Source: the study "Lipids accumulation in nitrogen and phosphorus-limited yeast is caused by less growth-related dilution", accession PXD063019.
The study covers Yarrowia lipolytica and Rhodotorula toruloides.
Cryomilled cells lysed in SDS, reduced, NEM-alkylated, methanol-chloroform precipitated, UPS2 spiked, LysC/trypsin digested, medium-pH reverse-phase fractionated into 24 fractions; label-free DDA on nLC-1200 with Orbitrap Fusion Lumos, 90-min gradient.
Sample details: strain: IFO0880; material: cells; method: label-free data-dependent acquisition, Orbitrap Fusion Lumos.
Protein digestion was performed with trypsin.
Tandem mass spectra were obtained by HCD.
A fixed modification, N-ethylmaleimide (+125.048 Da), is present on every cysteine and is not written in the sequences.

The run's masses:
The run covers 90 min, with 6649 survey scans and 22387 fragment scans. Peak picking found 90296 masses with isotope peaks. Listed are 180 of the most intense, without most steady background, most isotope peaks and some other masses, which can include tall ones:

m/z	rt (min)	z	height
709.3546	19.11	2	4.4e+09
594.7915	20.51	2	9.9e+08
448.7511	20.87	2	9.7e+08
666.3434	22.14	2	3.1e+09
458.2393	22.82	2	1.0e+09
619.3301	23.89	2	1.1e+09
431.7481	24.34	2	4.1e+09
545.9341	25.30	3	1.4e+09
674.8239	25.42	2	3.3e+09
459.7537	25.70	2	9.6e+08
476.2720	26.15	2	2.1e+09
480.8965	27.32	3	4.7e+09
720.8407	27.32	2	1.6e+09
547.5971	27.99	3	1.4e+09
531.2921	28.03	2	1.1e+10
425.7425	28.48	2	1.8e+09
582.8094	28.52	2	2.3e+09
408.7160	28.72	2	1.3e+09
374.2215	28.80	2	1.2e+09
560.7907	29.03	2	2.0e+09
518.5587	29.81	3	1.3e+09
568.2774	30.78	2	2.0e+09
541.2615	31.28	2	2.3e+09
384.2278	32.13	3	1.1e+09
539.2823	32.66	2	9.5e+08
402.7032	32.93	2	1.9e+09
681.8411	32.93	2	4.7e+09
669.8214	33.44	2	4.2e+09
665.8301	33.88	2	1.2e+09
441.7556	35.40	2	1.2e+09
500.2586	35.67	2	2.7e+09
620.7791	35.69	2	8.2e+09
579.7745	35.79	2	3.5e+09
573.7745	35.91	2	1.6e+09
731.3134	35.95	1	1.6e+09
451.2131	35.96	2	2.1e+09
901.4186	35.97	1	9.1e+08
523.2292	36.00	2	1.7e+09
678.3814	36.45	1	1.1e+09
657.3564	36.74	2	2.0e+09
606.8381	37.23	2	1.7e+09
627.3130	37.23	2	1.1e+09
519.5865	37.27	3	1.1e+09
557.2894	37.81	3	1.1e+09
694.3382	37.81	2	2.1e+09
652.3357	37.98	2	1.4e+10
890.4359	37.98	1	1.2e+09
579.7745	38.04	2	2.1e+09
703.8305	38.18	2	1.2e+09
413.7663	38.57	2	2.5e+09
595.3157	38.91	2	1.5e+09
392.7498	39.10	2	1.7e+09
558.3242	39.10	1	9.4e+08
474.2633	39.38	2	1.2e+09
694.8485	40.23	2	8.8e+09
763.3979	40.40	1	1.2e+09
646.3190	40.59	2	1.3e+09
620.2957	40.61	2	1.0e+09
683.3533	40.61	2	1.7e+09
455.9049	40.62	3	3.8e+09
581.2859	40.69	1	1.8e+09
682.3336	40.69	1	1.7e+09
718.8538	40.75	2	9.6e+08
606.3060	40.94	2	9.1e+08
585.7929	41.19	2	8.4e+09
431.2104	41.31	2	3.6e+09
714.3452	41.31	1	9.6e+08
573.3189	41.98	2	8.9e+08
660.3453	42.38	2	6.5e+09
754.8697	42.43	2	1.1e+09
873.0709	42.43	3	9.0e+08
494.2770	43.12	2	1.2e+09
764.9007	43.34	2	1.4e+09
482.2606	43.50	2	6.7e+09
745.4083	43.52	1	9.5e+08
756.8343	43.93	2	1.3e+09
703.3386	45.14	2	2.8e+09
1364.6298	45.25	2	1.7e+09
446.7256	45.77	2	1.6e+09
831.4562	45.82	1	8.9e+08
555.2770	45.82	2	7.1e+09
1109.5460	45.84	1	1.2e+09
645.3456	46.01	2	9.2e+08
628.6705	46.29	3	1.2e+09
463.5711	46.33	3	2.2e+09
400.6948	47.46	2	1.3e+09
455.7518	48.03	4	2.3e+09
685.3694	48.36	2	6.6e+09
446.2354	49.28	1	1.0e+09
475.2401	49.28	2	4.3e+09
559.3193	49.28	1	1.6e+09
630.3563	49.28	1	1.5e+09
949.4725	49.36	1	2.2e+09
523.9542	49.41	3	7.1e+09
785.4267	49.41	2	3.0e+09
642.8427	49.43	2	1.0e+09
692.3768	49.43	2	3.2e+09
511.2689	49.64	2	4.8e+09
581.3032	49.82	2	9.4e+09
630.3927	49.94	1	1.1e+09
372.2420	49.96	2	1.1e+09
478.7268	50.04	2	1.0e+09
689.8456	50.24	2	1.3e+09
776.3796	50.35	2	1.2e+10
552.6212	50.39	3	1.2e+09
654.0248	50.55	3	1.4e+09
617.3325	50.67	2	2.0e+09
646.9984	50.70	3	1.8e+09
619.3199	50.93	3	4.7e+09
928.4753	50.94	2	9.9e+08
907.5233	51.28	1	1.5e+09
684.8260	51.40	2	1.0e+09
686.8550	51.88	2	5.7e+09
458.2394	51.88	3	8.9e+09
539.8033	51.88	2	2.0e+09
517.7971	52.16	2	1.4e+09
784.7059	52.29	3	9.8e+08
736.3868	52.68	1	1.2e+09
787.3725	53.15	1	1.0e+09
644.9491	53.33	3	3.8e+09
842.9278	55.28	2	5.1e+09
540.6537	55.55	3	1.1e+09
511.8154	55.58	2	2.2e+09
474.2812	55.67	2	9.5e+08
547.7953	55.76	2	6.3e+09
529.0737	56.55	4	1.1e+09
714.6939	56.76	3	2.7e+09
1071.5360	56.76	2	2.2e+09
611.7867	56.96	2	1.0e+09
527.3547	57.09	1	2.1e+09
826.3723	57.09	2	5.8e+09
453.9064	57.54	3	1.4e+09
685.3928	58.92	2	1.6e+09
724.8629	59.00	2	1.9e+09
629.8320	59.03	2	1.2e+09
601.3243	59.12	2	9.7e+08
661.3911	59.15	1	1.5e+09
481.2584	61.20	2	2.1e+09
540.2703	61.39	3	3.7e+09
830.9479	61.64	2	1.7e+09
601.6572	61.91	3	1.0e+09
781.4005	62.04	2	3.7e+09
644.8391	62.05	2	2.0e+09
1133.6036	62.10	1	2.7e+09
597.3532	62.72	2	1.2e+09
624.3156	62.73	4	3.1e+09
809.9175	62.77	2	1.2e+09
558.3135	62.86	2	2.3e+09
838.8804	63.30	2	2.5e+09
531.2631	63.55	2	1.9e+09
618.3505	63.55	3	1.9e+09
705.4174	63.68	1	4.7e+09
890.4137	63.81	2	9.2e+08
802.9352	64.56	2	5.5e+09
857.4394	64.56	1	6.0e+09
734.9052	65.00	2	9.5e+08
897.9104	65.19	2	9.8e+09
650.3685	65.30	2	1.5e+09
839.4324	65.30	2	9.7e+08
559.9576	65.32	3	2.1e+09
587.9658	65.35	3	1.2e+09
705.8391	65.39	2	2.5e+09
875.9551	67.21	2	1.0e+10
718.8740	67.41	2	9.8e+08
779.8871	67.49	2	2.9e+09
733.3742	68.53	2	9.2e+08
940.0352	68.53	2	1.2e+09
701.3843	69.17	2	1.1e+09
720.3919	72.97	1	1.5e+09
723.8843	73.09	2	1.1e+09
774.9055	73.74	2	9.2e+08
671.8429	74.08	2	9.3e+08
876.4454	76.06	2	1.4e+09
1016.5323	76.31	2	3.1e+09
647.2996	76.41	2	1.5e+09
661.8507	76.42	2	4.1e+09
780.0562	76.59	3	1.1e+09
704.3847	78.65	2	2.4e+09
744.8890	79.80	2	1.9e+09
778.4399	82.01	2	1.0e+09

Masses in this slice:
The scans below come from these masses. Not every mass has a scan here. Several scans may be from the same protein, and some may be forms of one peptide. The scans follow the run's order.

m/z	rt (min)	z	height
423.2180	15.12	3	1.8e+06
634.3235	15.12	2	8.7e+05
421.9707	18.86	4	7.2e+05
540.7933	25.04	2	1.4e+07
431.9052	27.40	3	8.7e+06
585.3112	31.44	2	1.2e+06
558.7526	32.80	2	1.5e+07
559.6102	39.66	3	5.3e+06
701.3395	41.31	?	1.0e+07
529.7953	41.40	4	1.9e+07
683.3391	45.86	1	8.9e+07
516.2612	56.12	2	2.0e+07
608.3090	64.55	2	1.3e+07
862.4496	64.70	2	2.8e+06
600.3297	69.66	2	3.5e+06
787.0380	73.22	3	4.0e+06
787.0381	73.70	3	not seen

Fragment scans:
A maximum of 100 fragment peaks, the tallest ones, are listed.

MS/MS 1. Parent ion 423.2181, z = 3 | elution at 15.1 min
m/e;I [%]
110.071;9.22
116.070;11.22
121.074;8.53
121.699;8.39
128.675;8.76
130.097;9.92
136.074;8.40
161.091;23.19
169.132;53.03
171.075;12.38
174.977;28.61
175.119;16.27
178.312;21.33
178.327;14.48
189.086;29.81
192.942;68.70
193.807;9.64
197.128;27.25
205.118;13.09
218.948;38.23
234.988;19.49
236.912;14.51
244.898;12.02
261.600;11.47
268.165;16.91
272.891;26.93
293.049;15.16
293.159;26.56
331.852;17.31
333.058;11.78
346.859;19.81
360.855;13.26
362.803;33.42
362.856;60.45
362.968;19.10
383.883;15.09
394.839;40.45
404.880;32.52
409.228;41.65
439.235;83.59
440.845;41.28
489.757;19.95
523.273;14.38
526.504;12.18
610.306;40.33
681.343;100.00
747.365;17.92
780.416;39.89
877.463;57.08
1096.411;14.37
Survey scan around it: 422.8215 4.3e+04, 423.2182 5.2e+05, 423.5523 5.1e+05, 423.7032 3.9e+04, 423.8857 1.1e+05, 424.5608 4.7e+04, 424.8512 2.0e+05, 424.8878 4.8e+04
Candidates:
#1 TSTTPVASNPHR | 99%
Source protein: Putative Ser/Thr protein kinase (FGENESH: predicted gene_1.661, A0A0K3C8K2)
Peaks accounted for: [(681.343, "y6"), (439.235, "y8++"), (877.463, "y8"), (409.228, "y3"), (610.306, "y5"), (780.416, "y7"), (189.086, "b2"), (161.091, "a2"), (489.757, "y9++"), (268.165, "PVA internal"), (175.119, "y1"), (523.273, "y4"), (205.118, "y3++"), (171.075, "b2-H2O"), (110.071, "imm H")]

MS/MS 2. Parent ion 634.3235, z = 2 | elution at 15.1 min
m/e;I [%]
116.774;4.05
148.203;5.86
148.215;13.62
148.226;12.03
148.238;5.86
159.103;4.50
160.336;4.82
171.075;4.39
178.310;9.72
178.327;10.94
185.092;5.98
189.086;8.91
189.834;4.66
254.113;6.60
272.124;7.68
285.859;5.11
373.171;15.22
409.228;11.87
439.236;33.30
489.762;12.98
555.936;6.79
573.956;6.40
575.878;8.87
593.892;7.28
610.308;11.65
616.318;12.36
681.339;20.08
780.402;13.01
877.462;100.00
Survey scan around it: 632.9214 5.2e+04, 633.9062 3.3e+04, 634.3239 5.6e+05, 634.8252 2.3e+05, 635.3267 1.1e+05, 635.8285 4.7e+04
Same neutral mass as scan 1, at another charge and at about the same time. The peaks in common include that scan's b2, y3, y5, y6, y7, y8, y8++ and y9++.
Candidates:
#1 TSTTPVASNPHR | 99%
Source protein: Putative Ser/Thr protein kinase (FGENESH: predicted gene_1.661, A0A0K3C8K2)
Peaks accounted for: [(877.462, "y8"), (439.236, "y8++"), (681.339, "y6"), (373.171, "b4-H2O"), (780.402, "y7"), (489.762, "y9++"), (409.228, "y3"), (610.308, "y5"), (189.086, "b2"), (272.124, "b3-H2O"), (171.075, "b2-H2O")]

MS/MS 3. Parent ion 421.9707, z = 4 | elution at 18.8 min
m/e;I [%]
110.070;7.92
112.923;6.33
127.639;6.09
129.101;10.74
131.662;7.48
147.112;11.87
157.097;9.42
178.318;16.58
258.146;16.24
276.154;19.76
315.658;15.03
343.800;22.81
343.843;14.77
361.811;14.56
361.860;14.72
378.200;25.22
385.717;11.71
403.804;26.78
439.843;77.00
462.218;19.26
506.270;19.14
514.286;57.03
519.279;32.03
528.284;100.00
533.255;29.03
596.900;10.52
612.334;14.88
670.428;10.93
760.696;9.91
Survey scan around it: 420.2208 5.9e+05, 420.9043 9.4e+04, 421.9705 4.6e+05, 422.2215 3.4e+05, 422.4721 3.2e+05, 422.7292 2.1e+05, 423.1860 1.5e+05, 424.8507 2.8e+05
Candidates:
#1 AREGLSRPTSPAADEK | 90%
Source protein: RHTO0S02e12024g1_1 (RHTO0S_02e12024g, A0A061AI16)
Peaks accounted for: [(528.284, "b10++"), (519.279, "b10-H2O++"), (533.255, "y5"), (276.154, "y2"), (462.218, "y4"), (258.146, "y2-H2O"), (315.658, "y6++"), (612.334, "b12++"), (147.112, "y1"), (385.717, "b7++"), (129.101, "y1-H2O")]

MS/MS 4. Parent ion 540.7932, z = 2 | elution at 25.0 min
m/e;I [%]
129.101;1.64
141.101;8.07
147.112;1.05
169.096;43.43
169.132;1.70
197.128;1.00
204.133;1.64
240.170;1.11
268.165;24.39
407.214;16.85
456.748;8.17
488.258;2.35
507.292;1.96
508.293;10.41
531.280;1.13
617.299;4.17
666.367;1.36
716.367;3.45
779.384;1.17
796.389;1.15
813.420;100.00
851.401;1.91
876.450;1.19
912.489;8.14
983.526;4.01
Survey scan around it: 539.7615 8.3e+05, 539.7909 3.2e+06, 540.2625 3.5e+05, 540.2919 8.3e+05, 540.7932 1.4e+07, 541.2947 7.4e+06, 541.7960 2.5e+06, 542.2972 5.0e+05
Candidates:
#1 PAVPVEQQGR | 99%
Source protein: RHTO0S02e12024g1_1 (RHTO0S_02e12024g, A0A061AI16)
Peaks accounted for: [(813.420, "y7"), (169.096, "b2"), (268.165, "b3"), (407.214, "y7++"), (456.748, "y8++"), (912.489, "y8"), (141.101, "a2"), (617.299, "y5"), (983.526, "y9"), (716.367, "y6"), (488.258, "y4"), (169.132, "VP-CO internal"), (796.389, "y7-NH3"), (240.170, "a3"), (197.128, "VP internal")]

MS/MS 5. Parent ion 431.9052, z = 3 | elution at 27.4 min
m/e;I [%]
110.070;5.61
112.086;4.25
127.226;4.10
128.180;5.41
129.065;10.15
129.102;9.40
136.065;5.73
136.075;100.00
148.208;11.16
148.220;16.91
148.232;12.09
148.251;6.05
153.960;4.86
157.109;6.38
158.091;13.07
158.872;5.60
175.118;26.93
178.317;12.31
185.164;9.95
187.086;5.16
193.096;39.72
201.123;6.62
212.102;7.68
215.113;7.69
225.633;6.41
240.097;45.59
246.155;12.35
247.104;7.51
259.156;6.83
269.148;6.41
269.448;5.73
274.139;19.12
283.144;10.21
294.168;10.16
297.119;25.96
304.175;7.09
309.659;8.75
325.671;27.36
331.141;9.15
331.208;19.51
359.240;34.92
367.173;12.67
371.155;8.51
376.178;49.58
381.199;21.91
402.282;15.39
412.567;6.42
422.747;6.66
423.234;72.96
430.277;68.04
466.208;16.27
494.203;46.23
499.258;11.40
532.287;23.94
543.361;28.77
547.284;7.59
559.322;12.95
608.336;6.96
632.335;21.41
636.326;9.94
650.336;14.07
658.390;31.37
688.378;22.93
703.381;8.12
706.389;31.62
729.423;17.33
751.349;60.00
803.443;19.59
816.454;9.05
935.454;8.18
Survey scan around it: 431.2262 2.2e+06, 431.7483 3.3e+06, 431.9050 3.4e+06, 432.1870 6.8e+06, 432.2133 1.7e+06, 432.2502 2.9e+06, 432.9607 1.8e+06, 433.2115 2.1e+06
Candidates:
#1 RHSPSADLALAR | 99%
Source protein: Membrane protein (FGENESH: predicted gene_9.409, A0A0K3CKI4)
Peaks accounted for: [(430.277, "y4"), (751.349, "b7"), (376.178, "b7++"), (359.240, "y3"), (658.390, "y6"), (543.361, "y5"), (175.118, "y1"), (381.199, "b3"), (274.139, "b5-H2O++"), (729.423, "y7"), (158.091, "y1-NH3"), (367.173, "b7-H2O++"), (246.155, "y2"), (283.144, "b5++"), (294.168, "b2"), (636.326, "b6"), (816.454, "y8"), (309.659, "b6-H2O++"), (371.155, "PSAD internal"), (935.454, "b9"), (547.284, "b5-H2O"), (157.109, "y1-H2O"), (110.070, "imm H"), (112.086, "imm R-NH3")]

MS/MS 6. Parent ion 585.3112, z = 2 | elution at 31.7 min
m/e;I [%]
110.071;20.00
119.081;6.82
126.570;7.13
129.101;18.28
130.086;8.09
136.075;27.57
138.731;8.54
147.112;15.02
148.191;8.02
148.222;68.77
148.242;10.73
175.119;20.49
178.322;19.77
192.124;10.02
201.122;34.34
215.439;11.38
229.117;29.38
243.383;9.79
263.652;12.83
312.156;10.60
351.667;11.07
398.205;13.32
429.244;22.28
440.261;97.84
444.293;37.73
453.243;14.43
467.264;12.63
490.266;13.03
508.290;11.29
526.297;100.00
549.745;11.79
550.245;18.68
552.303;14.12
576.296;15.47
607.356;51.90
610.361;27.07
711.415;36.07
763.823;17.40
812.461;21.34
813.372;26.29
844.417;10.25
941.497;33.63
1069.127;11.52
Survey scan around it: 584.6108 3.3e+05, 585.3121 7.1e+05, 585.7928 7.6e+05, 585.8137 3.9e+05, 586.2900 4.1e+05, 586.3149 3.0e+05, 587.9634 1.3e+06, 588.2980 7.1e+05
Candidates:
#1 VEETTGIPPAR | 99%
Source protein: Ubiquitin thioesterase OTU (FGENESH: predicted gene_7.202, A0A0K3CL79)
Peaks accounted for: [(440.261, "y4"), (711.415, "y7"), (201.122, "a2"), (941.497, "y9"), (229.117, "b2"), (610.361, "y6"), (812.461, "y8"), (175.119, "y1")]

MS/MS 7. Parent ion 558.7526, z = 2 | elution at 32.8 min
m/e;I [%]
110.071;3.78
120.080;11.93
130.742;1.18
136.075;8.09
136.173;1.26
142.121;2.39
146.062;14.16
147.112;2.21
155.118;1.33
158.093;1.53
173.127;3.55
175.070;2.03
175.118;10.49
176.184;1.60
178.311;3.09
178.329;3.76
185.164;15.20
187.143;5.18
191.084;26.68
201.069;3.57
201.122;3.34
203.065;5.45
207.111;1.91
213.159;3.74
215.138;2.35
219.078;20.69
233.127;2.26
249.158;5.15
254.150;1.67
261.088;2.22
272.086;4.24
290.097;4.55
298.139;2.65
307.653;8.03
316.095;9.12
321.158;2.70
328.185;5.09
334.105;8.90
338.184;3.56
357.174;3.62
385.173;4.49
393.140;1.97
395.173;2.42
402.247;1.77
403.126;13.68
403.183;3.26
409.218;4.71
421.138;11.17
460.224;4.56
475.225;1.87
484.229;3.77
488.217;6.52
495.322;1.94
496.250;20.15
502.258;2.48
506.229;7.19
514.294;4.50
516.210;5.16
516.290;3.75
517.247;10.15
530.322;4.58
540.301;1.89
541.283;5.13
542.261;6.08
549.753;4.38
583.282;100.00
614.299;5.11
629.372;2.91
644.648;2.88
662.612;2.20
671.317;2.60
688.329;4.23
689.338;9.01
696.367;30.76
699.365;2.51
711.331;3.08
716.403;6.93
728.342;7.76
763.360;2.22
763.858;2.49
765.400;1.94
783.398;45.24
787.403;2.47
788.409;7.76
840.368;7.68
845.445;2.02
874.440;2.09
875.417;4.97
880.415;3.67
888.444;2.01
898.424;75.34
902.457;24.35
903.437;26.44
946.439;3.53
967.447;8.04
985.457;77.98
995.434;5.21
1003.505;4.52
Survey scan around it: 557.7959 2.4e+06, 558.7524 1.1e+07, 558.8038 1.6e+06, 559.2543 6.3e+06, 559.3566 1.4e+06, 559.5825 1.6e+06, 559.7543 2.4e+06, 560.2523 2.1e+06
Candidates:
#1 MSDSISSAYR | 99%
Source protein: Endonuclease/exonuclease/phosphatase (AAT19DRAFT_15253, A0A2T0A6Z0)
Peaks accounted for: [(583.282, "y5"), (985.457, "y9"), (898.424, "y8"), (783.398, "y7"), (696.367, "y6"), (191.084, "a2"), (219.078, "b2"), (496.250, "y4"), (403.126, "b4-H2O"), (421.138, "b4"), (175.118, "y1"), (316.095, "b3-H2O"), (334.105, "b3"), (136.075, "imm Y"), (967.447, "y9-H2O"), (203.065, "SD internal"), (516.210, "b5-H2O"), (409.218, "y3"), (290.097, "SDS internal"), (272.086, "SDS-H2O internal"), (484.229, "y9-H2O++"), (880.415, "y8-H2O"), (201.069, "b2-H2O"), (338.184, "y2"), (173.127, "SI-CO internal"), (201.122, "SI internal"), (403.183, "SDSI internal"), (321.158, "y2-NH3"), (175.070, "SS internal"), (393.140, "a4"), (158.093, "y1-NH3")]
Further peaks fit a co-eluting peptide: FSQVQHAFGGPGGGGGGR, charge 3, m/z 558.27; its peaks: y6 460.224, y7 517.247, y8 614.299, y9 671.317, y10 728.342

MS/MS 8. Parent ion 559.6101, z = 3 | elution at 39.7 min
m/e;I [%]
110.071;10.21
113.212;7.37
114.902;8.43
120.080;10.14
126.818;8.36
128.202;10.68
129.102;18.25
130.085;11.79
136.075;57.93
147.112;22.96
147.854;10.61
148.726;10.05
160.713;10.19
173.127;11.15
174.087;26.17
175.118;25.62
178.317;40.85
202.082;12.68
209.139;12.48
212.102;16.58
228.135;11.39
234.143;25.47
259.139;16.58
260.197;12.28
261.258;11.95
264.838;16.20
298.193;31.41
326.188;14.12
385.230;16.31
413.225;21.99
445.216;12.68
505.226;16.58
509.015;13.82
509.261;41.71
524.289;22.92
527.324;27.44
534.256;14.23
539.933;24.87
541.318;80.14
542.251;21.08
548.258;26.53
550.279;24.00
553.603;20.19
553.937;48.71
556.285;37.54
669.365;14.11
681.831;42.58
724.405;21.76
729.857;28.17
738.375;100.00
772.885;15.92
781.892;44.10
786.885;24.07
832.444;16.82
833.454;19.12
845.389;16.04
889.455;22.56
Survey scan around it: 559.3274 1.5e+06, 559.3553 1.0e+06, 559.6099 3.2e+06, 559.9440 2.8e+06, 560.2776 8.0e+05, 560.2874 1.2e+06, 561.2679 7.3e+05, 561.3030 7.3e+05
Candidates:
#1 NSLERMGGYLTNHGK | 99%
Source protein: 5'-3' exoribonuclease (FGENESH: predicted gene_5.555, A0A0K3CBL7)
Peaks accounted for: [(738.375, "y13++"), (136.075, "imm Y"), (553.937, "parent-NH3+++"), (781.892, "y14++"), (681.831, "y12++"), (556.285, "y5"), (729.857, "y13-NH3++"), (174.087, "a2"), (147.112, "y1"), (889.455, "y8"), (553.603, "parent-H2O+++"), (129.102, "y1-H2O"), (832.444, "y7"), (845.389, "b8"), (772.885, "y14-H2O++"), (326.188, "y6-H2O++"), (669.365, "y6"), (202.082, "b2"), (130.085, "y1-NH3"), (110.071, "imm H")]

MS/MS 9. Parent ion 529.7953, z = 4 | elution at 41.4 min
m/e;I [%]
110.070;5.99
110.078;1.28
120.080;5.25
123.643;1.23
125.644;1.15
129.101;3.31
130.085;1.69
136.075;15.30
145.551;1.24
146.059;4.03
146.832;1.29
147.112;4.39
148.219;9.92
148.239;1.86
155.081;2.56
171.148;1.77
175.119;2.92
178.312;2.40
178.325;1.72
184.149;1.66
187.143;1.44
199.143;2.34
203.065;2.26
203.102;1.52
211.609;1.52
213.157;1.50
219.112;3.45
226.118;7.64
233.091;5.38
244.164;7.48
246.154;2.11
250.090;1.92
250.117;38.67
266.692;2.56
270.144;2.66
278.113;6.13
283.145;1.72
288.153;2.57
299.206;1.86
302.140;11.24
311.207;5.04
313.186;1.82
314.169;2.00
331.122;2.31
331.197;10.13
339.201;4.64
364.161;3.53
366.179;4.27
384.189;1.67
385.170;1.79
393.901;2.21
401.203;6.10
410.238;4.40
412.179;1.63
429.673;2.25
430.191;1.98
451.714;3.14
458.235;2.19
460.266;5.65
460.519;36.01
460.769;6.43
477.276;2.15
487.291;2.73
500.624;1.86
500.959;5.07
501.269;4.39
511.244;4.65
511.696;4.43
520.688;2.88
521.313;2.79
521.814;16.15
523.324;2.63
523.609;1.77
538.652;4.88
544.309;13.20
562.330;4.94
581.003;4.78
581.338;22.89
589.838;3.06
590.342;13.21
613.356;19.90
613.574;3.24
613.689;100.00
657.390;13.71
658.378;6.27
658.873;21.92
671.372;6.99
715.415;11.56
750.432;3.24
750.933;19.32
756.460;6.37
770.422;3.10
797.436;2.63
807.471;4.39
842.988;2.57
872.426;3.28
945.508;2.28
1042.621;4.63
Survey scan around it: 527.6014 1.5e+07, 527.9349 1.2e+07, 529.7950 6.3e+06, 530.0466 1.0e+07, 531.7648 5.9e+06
Candidates: not identified

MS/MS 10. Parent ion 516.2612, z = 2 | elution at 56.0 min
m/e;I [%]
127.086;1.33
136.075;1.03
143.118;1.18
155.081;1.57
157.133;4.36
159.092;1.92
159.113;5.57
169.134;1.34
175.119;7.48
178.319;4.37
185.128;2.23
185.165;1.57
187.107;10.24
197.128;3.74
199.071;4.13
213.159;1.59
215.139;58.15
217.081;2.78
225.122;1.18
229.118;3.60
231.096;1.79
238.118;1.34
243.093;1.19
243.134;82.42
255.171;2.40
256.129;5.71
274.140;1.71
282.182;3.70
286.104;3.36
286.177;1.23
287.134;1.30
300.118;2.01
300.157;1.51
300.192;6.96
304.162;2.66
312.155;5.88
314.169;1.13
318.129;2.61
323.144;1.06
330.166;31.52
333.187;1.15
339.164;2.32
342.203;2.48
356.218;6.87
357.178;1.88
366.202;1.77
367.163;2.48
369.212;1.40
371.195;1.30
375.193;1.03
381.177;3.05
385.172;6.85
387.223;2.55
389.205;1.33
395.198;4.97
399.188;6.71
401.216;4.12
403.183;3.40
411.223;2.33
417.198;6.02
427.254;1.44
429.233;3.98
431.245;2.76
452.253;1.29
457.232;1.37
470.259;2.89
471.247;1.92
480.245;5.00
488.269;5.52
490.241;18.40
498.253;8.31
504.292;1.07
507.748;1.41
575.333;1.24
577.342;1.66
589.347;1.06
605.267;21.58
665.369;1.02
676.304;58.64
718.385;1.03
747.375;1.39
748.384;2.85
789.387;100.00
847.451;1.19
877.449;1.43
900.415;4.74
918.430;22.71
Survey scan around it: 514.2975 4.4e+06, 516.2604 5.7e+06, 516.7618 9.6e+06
Candidates:
#1 LEIADWER | 99%
Source protein: RNA helicase (RHTO0S_01e00298g, A0A061AD61)
Peaks accounted for: [(789.387, "y6"), (243.134, "b2"), (676.304, "y5"), (215.139, "a2"), (918.430, "y7"), (605.267, "y4"), (490.241, "y3"), (175.119, "y1"), (356.218, "b3"), (395.198, "y6++"), (900.415, "y7-H2O"), (157.133, "IA-CO internal"), (304.162, "y2"), (185.128, "IA internal"), (159.092, "imm W"), (300.157, "IAD internal"), (427.254, "b4"), (507.748, "parent-NH3++"), (287.134, "y2-NH3"), (225.122, "b2-H2O"), (314.169, "EIA internal")]

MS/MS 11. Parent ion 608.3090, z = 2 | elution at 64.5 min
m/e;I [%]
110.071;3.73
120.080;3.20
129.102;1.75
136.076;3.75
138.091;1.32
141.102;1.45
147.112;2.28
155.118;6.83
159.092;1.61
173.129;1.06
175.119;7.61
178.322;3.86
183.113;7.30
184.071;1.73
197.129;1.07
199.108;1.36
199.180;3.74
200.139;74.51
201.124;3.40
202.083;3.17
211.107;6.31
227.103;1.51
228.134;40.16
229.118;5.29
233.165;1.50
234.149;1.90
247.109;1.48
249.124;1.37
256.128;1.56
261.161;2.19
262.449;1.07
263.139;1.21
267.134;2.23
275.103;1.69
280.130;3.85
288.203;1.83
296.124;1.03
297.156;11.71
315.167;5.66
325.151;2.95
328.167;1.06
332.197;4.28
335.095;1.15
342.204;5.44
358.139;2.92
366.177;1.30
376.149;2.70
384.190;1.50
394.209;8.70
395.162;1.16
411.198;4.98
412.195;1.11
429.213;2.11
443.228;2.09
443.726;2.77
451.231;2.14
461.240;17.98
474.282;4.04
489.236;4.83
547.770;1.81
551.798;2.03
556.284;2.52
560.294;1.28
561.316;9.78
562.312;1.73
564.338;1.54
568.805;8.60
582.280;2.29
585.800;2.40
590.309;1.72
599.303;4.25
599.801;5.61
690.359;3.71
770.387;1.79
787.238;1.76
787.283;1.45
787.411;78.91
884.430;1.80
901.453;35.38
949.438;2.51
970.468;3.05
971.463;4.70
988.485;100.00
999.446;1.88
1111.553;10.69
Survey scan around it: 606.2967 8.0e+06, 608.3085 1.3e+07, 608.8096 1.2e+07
Candidates:
#1 NLSNPESWLR | 99%
Source protein: Putative Ser/Thr protein kinase (FGENESH: predicted gene_1.661, A0A0K3C8K2)
Peaks accounted for: [(988.485, "y8"), (787.411, "y6"), (200.139, "a2"), (228.134, "b2"), (901.453, "y7"), (297.156, "b3-H2O"), (561.316, "y4"), (394.209, "y6++"), (175.119, "y1"), (183.113, "LS-H2O internal"), (211.107, "b2-NH3"), (315.167, "b3"), (599.801, "parent-NH3++"), (411.198, "b4-H2O"), (971.463, "y8-NH3"), (599.303, "parent-H2O++"), (474.282, "y3"), (690.359, "y5"), (201.124, "LS internal"), (202.083, "SN internal"), (970.468, "y8-H2O"), (451.231, "y7++"), (429.213, "b4"), (288.203, "y2"), (884.430, "y7-NH3"), (770.387, "y6-NH3"), (184.071, "SN-H2O internal"), (159.092, "imm W"), (227.103, "PE internal"), (199.108, "PE-CO internal"), (173.129, "LS-CO internal")]

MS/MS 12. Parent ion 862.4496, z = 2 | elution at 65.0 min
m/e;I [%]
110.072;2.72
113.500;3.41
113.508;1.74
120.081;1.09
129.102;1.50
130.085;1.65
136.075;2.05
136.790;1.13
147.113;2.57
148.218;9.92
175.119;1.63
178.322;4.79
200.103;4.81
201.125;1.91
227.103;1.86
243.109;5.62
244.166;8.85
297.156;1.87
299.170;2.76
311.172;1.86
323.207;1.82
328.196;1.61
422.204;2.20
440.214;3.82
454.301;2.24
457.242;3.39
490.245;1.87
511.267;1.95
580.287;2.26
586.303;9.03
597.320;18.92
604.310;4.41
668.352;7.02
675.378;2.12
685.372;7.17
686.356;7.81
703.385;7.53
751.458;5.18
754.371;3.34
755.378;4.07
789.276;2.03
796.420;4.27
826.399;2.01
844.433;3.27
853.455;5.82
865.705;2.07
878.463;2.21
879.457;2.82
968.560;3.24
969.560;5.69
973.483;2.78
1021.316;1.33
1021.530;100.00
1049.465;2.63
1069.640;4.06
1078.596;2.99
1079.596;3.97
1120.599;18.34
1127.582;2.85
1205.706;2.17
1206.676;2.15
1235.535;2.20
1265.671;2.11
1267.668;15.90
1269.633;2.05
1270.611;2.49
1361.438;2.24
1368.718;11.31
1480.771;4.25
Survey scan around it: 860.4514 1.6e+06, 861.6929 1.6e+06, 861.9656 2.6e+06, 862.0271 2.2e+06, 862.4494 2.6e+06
Candidates:
#1 GANLTFVPQGAAPPPMR | 99%
Source protein: U1 small nuclear ribonucleoprotein C (FGENESH: predicted gene_8.277, A0A0K3CN00)
Peaks accounted for: [(1021.530, "y10"), (597.320, "y5"), (1120.599, "y11"), (1267.668, "y12"), (1368.718, "y13"), (586.303, "b6-H2O"), (686.356, "b7-NH3"), (703.385, "b7"), (685.372, "b7-H2O"), (668.352, "y6"), (853.455, "parent-H2O++"), (243.109, "b3"), (200.103, "GAA internal"), (604.310, "b6"), (796.420, "y8"), (440.214, "b5-NH3"), (457.242, "b5"), (1127.582, "b12"), (299.170, "ANL internal"), (580.287, "y5-NH3"), (511.267, "y10++"), (297.156, "GAAP internal"), (175.119, "y1"), (120.081, "imm F")]

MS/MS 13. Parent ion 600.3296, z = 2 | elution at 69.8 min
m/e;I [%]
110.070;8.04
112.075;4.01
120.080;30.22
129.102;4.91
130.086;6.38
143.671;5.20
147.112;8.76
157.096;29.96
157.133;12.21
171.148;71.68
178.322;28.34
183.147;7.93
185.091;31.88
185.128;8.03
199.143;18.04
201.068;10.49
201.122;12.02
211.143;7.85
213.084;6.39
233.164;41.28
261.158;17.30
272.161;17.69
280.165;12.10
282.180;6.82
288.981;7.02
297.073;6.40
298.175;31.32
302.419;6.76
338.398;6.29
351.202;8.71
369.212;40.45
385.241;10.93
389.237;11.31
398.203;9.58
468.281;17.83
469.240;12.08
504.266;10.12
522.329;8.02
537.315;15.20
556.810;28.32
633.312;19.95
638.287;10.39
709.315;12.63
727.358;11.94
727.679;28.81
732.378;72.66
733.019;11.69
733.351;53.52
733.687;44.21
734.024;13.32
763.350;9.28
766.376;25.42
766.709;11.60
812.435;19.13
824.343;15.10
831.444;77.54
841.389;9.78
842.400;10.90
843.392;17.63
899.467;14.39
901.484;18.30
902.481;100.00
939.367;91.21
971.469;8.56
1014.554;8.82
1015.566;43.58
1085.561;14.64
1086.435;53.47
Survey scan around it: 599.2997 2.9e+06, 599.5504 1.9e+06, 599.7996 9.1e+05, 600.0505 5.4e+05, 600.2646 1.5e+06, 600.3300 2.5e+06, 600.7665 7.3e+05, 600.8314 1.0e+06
Candidates:
#1 SPLAVVEDLEK | 99%
Source protein: Alpha/Beta hydrolase fold (FGENESH: predicted gene_6.510, A0A0K3CGK4)
Peaks accounted for: [(902.481, "y8"), (831.444, "y7"), (732.378, "y6"), (1015.566, "y9"), (369.212, "b4"), (185.091, "b2"), (298.175, "b3"), (157.096, "a2"), (556.810, "y10++"), (633.312, "y5"), (468.281, "b5"), (280.165, "b3-H2O"), (389.237, "y3"), (504.266, "y4"), (147.112, "y1"), (351.202, "b4-H2O"), (282.180, "PLA internal"), (130.086, "y1-NH3"), (129.102, "y1-H2O")]

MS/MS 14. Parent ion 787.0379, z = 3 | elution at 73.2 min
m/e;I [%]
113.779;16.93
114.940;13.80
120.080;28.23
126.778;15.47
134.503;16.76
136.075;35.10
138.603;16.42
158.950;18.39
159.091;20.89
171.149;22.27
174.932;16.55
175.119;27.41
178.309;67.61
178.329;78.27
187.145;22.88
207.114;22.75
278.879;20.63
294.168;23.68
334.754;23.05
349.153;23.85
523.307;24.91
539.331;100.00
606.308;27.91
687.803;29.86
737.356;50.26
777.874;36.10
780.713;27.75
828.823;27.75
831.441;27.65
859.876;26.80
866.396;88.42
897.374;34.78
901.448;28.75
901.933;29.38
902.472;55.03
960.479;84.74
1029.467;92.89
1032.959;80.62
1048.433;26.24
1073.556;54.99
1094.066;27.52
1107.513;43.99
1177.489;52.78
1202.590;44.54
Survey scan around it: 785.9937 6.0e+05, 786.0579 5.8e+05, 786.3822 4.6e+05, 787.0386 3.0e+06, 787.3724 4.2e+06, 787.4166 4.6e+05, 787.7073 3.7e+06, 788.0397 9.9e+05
Candidates:
#1 KPEEFITDLEQYEMEQTTK | 90%
Source protein: RNA helicase (RHTO0S_01e00298g, A0A061AD61)
Peaks accounted for: [(1029.467, "y8"), (866.396, "y7"), (960.479, "b8"), (1073.556, "b9"), (737.356, "y6"), (1202.590, "b10"), (1107.513, "y18-NH3++"), (136.075, "imm Y"), (120.080, "imm F"), (606.308, "y5")]

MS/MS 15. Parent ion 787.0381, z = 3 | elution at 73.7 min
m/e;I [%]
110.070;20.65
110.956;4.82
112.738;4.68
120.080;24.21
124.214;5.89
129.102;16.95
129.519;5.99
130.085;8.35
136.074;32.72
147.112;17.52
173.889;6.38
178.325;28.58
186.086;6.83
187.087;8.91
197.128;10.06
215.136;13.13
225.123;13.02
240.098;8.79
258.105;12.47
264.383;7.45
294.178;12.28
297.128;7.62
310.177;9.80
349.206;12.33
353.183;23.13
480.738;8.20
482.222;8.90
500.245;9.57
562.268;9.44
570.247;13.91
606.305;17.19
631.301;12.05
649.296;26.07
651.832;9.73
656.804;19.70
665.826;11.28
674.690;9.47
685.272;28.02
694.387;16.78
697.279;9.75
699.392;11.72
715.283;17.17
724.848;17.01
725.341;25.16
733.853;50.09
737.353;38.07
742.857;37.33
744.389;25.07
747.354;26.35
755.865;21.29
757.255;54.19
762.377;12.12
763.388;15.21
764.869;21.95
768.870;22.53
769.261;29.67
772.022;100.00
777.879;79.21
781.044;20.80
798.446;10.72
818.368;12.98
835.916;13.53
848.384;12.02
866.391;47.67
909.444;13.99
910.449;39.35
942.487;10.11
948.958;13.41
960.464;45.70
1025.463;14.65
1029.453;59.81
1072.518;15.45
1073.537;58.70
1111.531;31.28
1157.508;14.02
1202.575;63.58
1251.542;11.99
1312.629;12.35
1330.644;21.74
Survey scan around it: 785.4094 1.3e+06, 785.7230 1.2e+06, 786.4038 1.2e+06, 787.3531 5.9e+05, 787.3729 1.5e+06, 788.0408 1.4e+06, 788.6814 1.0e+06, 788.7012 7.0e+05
The same precursor as scan 14 and at about the same time. Shared peaks include scan 14's b8, b9, b10, y5, y6, y7 and y8.
Candidates:
#1 KPEEFITDLEQYEMEQTTK | 99%
Source protein: RNA helicase (RHTO0S_01e00298g, A0A061AD61)
Peaks accounted for: [(1202.575, "b10"), (1029.453, "y8"), (1073.537, "b9"), (866.391, "y7"), (960.464, "b8"), (737.353, "y6"), (136.074, "imm Y"), (747.354, "b12++"), (744.389, "b6"), (120.080, "imm F"), (1330.644, "b11"), (781.044, "parent-H2O+++"), (147.112, "y1"), (606.305, "y5"), (129.102, "y1-H2O"), (1157.508, "y9"), (570.247, "y9-H2O++"), (1312.629, "b11-H2O"), (349.206, "y3"), (631.301, "b5"), (848.384, "y7-H2O"), (665.826, "b11++"), (130.085, "y1-NH3"), (480.738, "b8++")]

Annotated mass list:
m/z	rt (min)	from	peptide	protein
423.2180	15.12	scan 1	TSTTPVASNPHR	Putative Ser/Thr protein kinase (A0A0K3C8K2)
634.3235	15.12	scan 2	TSTTPVASNPHR	Putative Ser/Thr protein kinase (A0A0K3C8K2)
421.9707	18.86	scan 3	AREGLSRPTSPAADEK	RHTO0S02e12024g1_1 (A0A061AI16)
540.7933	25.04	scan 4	PAVPVEQQGR	RHTO0S02e12024g1_1 (A0A061AI16)
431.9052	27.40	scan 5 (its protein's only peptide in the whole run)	RHSPSADLALAR	Membrane protein (A0A0K3CKI4) (rests on one peptide)
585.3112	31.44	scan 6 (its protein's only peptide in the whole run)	VEETTGIPPAR	Ubiquitin thioesterase OTU (A0A0K3CL79) (rests on one peptide)
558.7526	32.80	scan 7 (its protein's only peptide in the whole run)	MSDSISSAYR	Endonuclease/exonuclease/phosphatase (A0A2T0A6Z0) (rests on one peptide)
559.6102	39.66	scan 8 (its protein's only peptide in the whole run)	NSLERMGGYLTNHGK	5'-3' exoribonuclease (A0A0K3CBL7) (rests on one peptide)
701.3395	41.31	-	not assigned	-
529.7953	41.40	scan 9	not assigned	-
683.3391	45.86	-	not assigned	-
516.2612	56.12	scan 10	LEIADWER	RNA helicase (A0A061AD61)
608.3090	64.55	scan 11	NLSNPESWLR	Putative Ser/Thr protein kinase (A0A0K3C8K2)
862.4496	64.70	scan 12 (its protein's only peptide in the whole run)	GANLTFVPQGAAPPPMR	U1 small nuclear ribonucleoprotein C (A0A0K3CN00) (rests on one peptide)
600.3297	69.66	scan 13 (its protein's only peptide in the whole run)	SPLAVVEDLEK	Alpha/Beta hydrolase fold (A0A0K3CGK4) (rests on one peptide)
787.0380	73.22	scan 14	KPEEFITDLEQYEMEQTTK	RNA helicase (A0A061AD61)
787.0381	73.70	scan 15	KPEEFITDLEQYEMEQTTK	RNA helicase (A0A061AD61)

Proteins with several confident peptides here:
- Scans 1, 2 and 11: 2 peptides of Putative Ser/Thr protein kinase (FGENESH: predicted gene_1.661, A0A0K3C8K2). These scans cover residues 13-24 and 751-760 of its 1393 residues.
- Scans 3 and 4: 2 peptides of RHTO0S02e12024g1_1 (RHTO0S_02e12024g, A0A061AI16). These scans cover residues 89-98 and 208-223 of its 494 residues.
- Scans 10, 14 and 15: 2 peptides of RNA helicase (RHTO0S_01e00298g, A0A061AD61). These scans cover residues 287-294 and 371-389 of its 1115 residues.